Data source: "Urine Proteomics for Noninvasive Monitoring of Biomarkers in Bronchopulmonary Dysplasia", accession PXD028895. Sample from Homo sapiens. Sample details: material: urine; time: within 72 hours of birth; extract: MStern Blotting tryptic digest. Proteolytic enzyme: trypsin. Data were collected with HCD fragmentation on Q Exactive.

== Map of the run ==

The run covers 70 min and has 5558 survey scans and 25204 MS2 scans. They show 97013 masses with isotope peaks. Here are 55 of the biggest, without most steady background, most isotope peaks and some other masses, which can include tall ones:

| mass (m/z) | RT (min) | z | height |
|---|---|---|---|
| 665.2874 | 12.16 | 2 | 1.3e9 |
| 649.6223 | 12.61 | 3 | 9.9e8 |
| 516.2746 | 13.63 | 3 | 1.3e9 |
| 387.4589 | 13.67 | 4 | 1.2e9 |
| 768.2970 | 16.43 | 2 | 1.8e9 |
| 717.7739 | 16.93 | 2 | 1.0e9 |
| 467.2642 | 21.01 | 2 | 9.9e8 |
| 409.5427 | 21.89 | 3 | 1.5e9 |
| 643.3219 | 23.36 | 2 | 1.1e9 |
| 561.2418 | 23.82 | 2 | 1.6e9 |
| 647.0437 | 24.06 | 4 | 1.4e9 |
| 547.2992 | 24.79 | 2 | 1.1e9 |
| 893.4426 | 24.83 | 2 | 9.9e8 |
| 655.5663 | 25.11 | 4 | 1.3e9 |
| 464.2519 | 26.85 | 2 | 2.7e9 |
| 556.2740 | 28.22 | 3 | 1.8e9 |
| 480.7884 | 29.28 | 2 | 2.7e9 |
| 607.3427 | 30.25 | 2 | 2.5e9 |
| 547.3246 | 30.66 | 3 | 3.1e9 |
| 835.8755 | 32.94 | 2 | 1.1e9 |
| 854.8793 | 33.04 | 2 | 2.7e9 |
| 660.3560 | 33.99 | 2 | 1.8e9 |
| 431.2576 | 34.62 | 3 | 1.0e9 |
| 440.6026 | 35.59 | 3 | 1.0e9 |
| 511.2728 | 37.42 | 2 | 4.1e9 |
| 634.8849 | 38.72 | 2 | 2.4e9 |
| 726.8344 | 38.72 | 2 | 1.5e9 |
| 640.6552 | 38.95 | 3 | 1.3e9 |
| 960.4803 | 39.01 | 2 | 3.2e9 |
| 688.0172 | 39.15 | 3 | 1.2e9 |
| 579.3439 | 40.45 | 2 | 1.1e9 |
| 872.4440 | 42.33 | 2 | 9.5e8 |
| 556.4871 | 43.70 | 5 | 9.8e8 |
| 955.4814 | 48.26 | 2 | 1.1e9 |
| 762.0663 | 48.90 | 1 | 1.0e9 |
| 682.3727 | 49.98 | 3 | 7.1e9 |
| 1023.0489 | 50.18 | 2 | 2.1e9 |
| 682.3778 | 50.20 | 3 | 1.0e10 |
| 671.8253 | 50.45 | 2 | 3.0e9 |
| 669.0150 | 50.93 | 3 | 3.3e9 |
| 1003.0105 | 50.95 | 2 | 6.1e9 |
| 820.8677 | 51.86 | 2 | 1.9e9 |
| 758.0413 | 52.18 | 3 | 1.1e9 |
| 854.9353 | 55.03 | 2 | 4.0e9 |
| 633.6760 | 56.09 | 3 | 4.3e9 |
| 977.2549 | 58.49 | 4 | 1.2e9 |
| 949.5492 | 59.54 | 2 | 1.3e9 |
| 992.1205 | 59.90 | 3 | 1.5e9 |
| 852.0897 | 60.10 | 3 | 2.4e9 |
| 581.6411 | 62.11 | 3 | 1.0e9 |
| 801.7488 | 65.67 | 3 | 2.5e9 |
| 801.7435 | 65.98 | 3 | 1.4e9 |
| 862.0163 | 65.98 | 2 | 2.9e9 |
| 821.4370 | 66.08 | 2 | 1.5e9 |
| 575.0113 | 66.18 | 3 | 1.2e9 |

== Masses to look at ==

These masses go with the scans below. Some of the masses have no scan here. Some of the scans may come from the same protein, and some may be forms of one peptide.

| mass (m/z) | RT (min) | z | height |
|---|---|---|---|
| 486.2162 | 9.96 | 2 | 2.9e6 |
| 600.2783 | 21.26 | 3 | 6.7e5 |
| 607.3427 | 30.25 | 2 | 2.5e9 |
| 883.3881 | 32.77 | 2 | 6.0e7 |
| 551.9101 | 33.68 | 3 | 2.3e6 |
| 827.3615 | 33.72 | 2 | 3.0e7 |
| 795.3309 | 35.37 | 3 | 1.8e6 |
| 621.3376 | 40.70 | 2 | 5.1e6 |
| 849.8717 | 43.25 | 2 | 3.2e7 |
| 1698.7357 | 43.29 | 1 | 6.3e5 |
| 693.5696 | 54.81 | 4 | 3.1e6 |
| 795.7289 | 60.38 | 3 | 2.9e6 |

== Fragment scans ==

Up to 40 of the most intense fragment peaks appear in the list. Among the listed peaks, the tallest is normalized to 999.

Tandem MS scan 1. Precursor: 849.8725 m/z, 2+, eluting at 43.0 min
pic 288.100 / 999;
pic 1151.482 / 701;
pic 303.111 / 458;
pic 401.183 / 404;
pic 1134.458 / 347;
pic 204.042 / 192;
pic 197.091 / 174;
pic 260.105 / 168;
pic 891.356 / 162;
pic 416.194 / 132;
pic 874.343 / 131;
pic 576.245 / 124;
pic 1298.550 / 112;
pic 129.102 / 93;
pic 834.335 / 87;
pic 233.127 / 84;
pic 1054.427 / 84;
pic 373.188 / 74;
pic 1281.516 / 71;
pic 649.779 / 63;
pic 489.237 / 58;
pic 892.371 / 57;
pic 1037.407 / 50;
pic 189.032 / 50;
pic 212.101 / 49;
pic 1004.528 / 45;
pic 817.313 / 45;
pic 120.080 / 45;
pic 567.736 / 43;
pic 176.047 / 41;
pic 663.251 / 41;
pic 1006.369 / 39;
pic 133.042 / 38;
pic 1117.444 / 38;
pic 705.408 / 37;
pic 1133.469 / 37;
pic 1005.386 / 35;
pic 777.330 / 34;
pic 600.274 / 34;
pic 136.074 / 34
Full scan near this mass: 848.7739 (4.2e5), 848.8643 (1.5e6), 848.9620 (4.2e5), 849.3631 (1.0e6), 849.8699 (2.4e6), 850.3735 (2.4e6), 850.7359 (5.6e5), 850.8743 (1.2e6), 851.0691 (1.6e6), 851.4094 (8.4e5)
Annotation:
489.237  y5
777.330  y7
1054.427  y10
1151.482  y11
576.245  y11++
1298.550  y12
649.779  y12++
189.032  b1
288.100  b2
401.183  b3
129.102  y1-H2O
600.274  y6-NH3
817.313  y8-NH3
874.343  y9-NH3
1037.407  y10-NH3
1134.458  y11-NH3
567.736  y11-NH3++
1281.516  y12-NH3
260.105  a2
373.188  a3
663.251  int(PYGGC(+57.02)Q)
120.080  imm. F
133.042  imm. C(cam)
136.074  imm. Y
Top candidate: (+27.99)-C(+57.02)VLFPYGGC(+57.02)QGNGNK
Match confidence: high
Protein: Protein AMBP (AMBP, P02760)

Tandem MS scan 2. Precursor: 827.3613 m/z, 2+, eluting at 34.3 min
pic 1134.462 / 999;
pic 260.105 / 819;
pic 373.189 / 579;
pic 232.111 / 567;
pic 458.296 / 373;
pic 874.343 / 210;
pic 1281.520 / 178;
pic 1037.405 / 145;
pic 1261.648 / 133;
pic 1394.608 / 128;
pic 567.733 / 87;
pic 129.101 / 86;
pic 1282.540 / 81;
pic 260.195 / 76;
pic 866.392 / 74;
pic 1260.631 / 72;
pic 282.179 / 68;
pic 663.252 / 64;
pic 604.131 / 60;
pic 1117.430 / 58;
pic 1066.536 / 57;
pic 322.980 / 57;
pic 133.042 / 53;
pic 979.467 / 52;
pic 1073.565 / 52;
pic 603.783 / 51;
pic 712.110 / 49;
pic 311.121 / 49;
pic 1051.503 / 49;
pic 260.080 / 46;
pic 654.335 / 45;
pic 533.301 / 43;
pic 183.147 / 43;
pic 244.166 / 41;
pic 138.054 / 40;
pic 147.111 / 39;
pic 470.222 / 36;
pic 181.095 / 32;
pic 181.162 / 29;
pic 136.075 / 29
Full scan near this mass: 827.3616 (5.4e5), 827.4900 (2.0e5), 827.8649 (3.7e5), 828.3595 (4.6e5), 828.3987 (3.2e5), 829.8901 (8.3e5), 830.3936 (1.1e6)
Annotation:
147.111  y1
874.343  y9
1037.405  y10
1134.462  y11
567.733  y11++
1281.520  y12
1394.608  y13
260.105  b2
373.189  b3
129.101  y1-H2O
1117.430  y11-NH3
133.042  a1
232.111  a2
663.252  int(PYGGC(+57.02)Q)
136.075  imm. Y
Top candidate: C(+57.02)VLFPYGGC(+57.02)QGN(-17.03)GNK
Match confidence: very low
Also possible: C(+57.02)VLFPYGGC(+57.02)QGNGN(-17.03)K [very low]; C(+57.02)VLFPYGGC(+57.02)Q(-17.03)GNGNK [very low]
Localization is not certain.
Protein: Protein AMBP (AMBP, P02760), if the peptide is right

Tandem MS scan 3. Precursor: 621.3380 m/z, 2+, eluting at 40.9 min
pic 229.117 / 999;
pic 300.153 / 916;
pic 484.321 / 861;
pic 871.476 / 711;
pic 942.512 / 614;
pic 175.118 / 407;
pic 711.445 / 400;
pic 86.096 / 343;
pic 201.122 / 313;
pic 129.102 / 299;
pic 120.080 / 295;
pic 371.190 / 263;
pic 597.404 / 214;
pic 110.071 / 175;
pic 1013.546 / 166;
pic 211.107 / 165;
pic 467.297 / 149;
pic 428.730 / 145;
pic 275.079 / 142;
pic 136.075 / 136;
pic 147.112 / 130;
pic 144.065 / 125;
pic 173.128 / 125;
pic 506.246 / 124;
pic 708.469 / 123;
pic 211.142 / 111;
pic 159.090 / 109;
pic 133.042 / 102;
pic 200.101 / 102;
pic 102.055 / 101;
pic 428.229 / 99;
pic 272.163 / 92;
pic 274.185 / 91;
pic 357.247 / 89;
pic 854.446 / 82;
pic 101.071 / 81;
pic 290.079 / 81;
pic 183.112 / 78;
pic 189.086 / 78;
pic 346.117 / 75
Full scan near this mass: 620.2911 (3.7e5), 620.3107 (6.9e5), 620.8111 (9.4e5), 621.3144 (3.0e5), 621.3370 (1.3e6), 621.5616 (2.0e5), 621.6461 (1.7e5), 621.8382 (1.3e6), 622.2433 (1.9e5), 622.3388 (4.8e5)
Annotation:
175.118  y1
274.185  y2
484.321  y4
597.404  y5
711.445  y6
871.476  y7
942.512  y8
1013.546  y9
229.117  b2
300.153  b3
371.190  b4
467.297  y4-NH3
854.446  y7-NH3
211.107  b2-H2O
102.055  a1
201.122  a2
211.142  int(LP)
275.079  int(C(+57.02)N)
346.117  int(AC(+57.02)N)
86.096  imm. L/I
133.042  imm. C(cam)
Top candidate: (+27.99)-TVAAC(+57.02)NLPIVR
Match confidence: high
Protein: Protein AMBP (AMBP, P02760)

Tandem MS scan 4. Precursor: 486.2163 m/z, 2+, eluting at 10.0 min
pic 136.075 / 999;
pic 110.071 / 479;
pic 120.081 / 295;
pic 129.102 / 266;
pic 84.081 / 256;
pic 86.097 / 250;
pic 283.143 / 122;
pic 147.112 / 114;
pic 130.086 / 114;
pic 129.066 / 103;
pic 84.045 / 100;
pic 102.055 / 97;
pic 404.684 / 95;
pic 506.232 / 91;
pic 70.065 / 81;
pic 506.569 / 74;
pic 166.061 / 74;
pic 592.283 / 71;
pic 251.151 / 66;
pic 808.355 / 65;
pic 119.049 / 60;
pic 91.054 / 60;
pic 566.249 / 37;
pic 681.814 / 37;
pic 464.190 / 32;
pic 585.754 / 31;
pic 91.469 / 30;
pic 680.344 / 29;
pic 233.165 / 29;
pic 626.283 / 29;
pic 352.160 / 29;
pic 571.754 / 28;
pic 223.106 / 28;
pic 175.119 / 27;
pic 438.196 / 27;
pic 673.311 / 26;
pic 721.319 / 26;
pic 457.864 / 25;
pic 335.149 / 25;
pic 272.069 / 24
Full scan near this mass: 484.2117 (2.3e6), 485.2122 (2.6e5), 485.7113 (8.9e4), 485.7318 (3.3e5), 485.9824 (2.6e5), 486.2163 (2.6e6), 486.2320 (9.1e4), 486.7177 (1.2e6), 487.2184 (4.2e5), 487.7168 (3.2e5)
Annotation:
175.119  y1
335.149  y2
464.190  y3
592.283  y4
721.319  y5
808.355  y6
404.684  y6++
352.160  y5-H2O++
223.106  a2
84.045  imm. E-H2O
84.081  imm. K-NH3
102.055  imm. E
136.075  imm. Y
Top candidate: YSEKEC(+57.02)R
Match confidence: high
Protein: Protein AMBP (AMBP, P02760)

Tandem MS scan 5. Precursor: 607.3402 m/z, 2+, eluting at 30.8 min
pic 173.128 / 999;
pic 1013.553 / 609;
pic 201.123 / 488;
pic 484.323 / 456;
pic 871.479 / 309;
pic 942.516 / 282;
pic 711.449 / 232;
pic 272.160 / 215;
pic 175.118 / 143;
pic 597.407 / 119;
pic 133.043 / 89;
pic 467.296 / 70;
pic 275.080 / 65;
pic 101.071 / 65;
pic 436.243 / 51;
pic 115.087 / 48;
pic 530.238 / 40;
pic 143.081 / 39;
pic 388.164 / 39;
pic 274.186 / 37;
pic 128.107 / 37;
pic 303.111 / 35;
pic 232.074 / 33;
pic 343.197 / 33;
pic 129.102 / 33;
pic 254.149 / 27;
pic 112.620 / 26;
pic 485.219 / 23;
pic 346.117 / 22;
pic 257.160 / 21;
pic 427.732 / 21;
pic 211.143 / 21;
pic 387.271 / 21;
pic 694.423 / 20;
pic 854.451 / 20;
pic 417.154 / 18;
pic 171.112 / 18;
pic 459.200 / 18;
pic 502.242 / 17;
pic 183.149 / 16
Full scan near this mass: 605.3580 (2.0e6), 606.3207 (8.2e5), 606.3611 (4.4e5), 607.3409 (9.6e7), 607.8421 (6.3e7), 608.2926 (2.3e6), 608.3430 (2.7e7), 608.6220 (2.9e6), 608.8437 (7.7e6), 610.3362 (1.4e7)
Relative to scan 3, the neutral mass is about 28.00 Da lighter. Recurring here: scan 3's y1, y2, y4, y5, y6, y7, y8 and y9. Shifted by that mass: that scan's b2 to 201.123, b3 to 272.160, b4 to 343.197.
Annotation:
175.118  y1
274.186  y2
387.271  y3
484.323  y4
597.407  y5
711.449  y6
871.479  y7
436.243  y7++
942.516  y8
1013.553  y9
201.123  b2
272.160  b3
343.197  b4
257.160  y2-NH3
467.296  y4-NH3
694.423  y6-NH3
854.451  y7-NH3
427.732  y7-NH3++
254.149  b3-H2O
485.219  b5-H2O
173.128  a2
115.087  int(AA-CO)
143.081  int(AA)
171.112  int(VA)
183.149  int(LP-CO)
211.143  int(LP)
232.074  int(AC(+57.02))
275.080  int(C(+57.02)N)
303.111  int(AAC(+57.02))
346.117  int(AC(+57.02)N)
388.164  int(C(+57.02)NL)
417.154  int(AAC(+57.02)N)
459.200  int(AC(+57.02)NL)
133.043  imm. C(cam)
Top candidate: TVAAC(+57.02)NLPIVR
Match confidence: very high
Protein: Protein AMBP (AMBP, P02760)

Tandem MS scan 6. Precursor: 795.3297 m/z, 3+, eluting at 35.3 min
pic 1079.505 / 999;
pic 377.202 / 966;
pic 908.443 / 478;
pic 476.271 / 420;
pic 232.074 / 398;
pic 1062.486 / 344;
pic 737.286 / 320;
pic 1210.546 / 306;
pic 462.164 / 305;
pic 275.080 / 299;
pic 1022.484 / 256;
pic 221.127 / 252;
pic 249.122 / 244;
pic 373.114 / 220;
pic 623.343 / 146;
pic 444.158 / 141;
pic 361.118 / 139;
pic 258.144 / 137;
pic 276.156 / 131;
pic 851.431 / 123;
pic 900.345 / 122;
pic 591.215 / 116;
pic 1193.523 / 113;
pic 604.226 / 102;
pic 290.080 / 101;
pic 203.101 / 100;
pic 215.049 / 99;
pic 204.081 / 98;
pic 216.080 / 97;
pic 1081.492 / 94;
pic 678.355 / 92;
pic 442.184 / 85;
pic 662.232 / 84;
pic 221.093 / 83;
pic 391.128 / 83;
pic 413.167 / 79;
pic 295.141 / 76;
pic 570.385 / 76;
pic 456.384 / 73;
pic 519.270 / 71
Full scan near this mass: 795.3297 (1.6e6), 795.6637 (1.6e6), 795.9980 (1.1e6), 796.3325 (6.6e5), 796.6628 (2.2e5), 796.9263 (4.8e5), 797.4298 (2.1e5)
Annotation:
276.156  y2
377.202  y3
476.271  y4
623.343  y5
851.431  y7
908.443  y8
1022.484  y9
1079.505  y10
1210.546  y11
232.074  b2
361.118  b3
462.164  b4
737.286  b6
900.345  b7
258.144  y2-H2O
1062.486  y10-NH3
1193.523  y11-NH3
444.158  b4-H2O
591.215  b5-H2O
204.081  a2
221.093  int(YG)
221.127  int(TF-CO)
249.122  int(TF)
275.080  int(GGC(+57.02))
290.080  int(C(+57.02)E)
373.114  int(C(+57.02)ET-H2O)
391.128  int(C(+57.02)ET)
Top candidate: AC(+57.02)ETFQYGGC(+57.02)MGNGNNFVTEK
Match confidence: very high
Protein: Protein AMBP (AMBP, P02760)

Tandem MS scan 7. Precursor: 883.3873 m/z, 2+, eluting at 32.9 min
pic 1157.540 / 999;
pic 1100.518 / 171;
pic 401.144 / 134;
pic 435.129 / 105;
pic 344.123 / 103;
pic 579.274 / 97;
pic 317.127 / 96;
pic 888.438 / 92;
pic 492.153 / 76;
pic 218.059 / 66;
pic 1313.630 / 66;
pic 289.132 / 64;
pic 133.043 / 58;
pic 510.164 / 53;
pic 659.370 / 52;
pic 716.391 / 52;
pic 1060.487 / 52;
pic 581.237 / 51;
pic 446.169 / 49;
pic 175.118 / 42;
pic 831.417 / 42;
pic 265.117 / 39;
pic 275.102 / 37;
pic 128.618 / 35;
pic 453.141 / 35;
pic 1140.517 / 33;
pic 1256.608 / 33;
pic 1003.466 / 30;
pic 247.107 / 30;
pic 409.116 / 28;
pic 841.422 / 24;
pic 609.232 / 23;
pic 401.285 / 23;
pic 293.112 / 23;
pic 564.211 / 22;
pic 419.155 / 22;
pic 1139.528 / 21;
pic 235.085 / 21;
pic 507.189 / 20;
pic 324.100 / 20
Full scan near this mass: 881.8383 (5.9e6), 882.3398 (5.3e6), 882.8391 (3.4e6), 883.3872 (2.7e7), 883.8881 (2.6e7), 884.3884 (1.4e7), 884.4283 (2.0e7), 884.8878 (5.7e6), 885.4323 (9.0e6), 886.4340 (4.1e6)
Annotation:
175.118  y1
401.285  y3
716.391  y5
831.417  y6
888.438  y7
1003.466  y8
1060.487  y9
1157.540  y10
579.274  y10++
1256.608  y11
1313.630  y12
293.112  b2
453.141  b3
510.164  b4
609.232  b5
1139.528  y10-H2O
1140.517  y10-NH3
275.102  b2-H2O
435.129  b3-H2O
492.153  b4-H2O
265.117  a2
581.237  a5
218.059  int(C(+57.02)G)
317.127  int(C(+57.02)GV)
324.100  int(YC(+57.02))
133.043  imm. C(cam)
Top candidate: EYC(+57.02)GVPGDGDEE(+57.02)LLR
Match confidence: very low
Also possible: EYC(+57.02)GVPGDGDE(+57.02)ELLR [very low]; EYC(+57.02)GVPGDGD(+57.02)EELLR [very low]
Localization is not certain.
Protein: Protein AMBP (AMBP, P02760), if the peptide is right

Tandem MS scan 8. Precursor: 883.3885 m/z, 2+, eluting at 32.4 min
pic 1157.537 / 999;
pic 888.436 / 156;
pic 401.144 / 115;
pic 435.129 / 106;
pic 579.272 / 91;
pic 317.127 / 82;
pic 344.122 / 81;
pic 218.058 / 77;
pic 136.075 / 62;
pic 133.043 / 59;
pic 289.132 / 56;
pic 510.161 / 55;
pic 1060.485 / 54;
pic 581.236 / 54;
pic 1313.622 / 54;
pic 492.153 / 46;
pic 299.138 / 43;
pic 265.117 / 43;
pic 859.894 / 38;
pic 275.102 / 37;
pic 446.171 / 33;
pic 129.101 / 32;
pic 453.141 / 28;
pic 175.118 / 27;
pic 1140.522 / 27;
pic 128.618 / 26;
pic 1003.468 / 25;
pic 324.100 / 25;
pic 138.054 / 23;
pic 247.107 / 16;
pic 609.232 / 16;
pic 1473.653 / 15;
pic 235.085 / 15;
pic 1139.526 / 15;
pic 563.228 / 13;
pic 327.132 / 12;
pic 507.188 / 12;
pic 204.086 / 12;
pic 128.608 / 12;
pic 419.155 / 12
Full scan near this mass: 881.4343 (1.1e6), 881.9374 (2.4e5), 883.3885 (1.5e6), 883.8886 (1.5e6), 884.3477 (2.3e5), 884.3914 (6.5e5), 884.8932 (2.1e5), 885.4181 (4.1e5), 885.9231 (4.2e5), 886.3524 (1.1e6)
Annotation:
175.118  y1
888.436  y7
1003.468  y8
1060.485  y9
1157.537  y10
579.272  y10++
1313.622  y12
1473.653  y13
453.141  b3
510.161  b4
609.232  b5
1139.526  y10-H2O
275.102  b2-H2O
435.129  b3-H2O
492.153  b4-H2O
265.117  a2
581.236  a5
218.058  int(C(+57.02)G)
317.127  int(C(+57.02)GV)
324.100  int(YC(+57.02))
133.043  imm. C(cam)
136.075  imm. Y
Top candidate: EYC(+57.02)GVPGDGD(+57.02)EELLR
Match confidence: very low
Also possible: EYC(+57.02)GVPGDGDE(+57.02)ELLR [very low]; EYC(+57.02)GVPGDGDEE(+57.02)LLR [very low]
Localization is not certain.
Protein: Protein AMBP (AMBP, P02760), if the peptide is right

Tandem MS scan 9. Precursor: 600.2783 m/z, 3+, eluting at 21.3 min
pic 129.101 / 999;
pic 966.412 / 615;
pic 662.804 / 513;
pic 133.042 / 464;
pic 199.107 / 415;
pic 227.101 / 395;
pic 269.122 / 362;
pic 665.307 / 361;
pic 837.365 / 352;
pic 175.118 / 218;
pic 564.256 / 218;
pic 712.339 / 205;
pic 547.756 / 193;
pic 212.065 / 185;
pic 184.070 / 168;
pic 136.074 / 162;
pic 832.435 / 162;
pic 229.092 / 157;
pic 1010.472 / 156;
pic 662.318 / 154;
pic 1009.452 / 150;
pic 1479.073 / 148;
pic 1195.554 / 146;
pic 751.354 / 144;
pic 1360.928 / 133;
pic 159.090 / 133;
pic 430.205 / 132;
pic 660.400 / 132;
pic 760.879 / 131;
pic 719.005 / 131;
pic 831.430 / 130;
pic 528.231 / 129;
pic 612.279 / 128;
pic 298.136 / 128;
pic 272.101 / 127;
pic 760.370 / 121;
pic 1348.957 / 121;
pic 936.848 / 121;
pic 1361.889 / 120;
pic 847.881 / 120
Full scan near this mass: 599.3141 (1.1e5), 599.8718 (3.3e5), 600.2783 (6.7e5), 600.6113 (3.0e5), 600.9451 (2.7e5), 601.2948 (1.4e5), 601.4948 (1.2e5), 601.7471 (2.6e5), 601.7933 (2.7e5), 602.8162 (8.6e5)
Annotation:
175.118  y1
564.256  y4
837.365  y6
966.412  y7
547.756  y8++
612.279  y9++
662.804  y10++
712.339  y11++
229.092  b2
212.065  b2-NH3
133.042  imm. C(cam)
Top candidate: NNFVTEKEC(+57.02)LQTC(+57.02)R
Match confidence: very high
Protein: Protein AMBP (AMBP, P02760)

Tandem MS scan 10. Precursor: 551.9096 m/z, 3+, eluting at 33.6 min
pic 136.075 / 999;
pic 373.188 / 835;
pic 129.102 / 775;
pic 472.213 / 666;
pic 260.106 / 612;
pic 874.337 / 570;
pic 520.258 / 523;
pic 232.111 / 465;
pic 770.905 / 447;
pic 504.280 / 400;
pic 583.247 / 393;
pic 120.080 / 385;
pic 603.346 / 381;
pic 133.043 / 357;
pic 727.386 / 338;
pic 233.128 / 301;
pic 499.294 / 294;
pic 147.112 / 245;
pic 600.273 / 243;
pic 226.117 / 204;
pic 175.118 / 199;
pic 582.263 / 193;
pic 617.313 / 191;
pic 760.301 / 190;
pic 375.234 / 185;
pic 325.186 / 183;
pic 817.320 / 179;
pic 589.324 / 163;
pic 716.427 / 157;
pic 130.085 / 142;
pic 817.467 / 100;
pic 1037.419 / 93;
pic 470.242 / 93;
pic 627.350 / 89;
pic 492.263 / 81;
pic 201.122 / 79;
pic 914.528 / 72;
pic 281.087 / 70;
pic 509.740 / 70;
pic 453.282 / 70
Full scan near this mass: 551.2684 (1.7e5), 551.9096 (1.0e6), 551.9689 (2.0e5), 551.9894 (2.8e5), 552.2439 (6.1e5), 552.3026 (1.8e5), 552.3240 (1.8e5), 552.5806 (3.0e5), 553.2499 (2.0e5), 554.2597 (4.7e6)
Annotation:
147.112  y1
472.213  y5
600.273  y6
760.301  y7
817.320  y8
874.337  y9
1037.419  y10
260.106  b2
373.188  b3
520.258  b4
617.313  b5
129.102  y1-H2O
130.085  y1-NH3
226.117  y2-H2O
583.247  y6-NH3
133.043  a1
232.111  a2
492.263  a4
120.080  imm. F
136.075  imm. Y
Top candidate: C(+57.02)VLFPYGGC(+57.02)QGNGN(-17.03)K
Match confidence: low
Also possible: C(+57.02)VLFPYGGC(+57.02)QGN(-17.03)GNK [very low]
Localization is not certain.
Protein: Protein AMBP (AMBP, P02760), if the peptide is right

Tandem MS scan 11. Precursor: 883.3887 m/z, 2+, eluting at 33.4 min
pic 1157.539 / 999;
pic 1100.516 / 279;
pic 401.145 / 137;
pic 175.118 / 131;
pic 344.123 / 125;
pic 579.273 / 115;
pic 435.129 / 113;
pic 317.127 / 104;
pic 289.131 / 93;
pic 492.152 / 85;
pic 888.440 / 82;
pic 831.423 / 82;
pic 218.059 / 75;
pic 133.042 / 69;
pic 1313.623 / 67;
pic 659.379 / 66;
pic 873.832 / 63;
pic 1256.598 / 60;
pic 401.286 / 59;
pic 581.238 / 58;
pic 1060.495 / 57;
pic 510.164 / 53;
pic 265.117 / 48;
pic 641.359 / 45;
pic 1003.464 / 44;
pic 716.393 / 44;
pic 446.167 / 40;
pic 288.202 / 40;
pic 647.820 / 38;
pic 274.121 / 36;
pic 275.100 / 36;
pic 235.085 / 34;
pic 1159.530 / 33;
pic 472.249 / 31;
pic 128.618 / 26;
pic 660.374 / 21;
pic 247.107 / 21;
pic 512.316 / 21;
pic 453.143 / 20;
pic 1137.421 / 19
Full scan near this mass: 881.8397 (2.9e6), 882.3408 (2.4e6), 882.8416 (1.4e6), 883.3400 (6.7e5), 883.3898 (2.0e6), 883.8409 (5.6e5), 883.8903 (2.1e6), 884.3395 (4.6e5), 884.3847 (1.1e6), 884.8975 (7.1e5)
Annotation:
175.118  y1
288.202  y2
401.286  y3
831.423  y6
888.440  y7
1003.464  y8
1060.495  y9
1157.539  y10
579.273  y10++
1256.598  y11
1313.623  y12
453.143  b3
510.164  b4
512.316  y4-H2O
641.359  y5-H2O
275.100  b2-H2O
435.129  b3-H2O
492.152  b4-H2O
265.117  a2
218.059  int(C(+57.02)G)
317.127  int(C(+57.02)GV)
133.042  imm. C(cam)
Top candidate: EYC(+57.02)GVPGDGD(+57.02)EELLR
Match confidence: very low
Also possible: EYC(+57.02)GVPGDGDE(+57.02)ELLR [very low]; EYC(+57.02)GVPGDGDEE(+57.02)LLR [very low]
Localization is not certain.
Protein: Protein AMBP (AMBP, P02760), if the peptide is right

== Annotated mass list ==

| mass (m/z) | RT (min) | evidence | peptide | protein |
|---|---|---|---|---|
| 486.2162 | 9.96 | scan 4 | YSEKEC(+57.02)R | AMBP |
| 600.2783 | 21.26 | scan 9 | NNFVTEKEC(+57.02)LQTC(+57.02)R | AMBP |
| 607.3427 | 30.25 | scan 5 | TVAAC(+57.02)NLPIVR | AMBP |
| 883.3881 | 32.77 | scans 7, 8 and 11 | EYC(+57.02)GVPGDGD(+57.02)EELLR (only a guess) | AMBP, if the peptide is right |
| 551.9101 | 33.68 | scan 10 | C(+57.02)VLFPYGGC(+57.02)QGNGN(-17.03)K (only a guess) | AMBP, if the peptide is right |
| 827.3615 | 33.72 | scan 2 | C(+57.02)VLFPYGGC(+57.02)QGN(-17.03)GNK (only a guess) | AMBP, if the peptide is right |
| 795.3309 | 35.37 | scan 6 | AC(+57.02)ETFQYGGC(+57.02)MGNGNNFVTEK | AMBP |
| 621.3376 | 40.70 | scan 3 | (+27.99)-TVAAC(+57.02)NLPIVR | AMBP |
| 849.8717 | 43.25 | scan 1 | (+27.99)-C(+57.02)VLFPYGGC(+57.02)QGNGNK | AMBP |
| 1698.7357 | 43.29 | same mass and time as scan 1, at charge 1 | (+27.99)-C(+57.02)VLFPYGGC(+57.02)QGNGNK | AMBP |
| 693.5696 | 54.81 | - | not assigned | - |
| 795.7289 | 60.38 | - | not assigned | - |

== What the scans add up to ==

- Scans 1, 3, 4, 5, 6 and 9: 5 peptides of Protein AMBP (AMBP, P02760). These scans cover residues 255-293, 312-326 and 328-334 of its 352 residues. Scans 2, 7, 8, 10 and 11 may belong here too.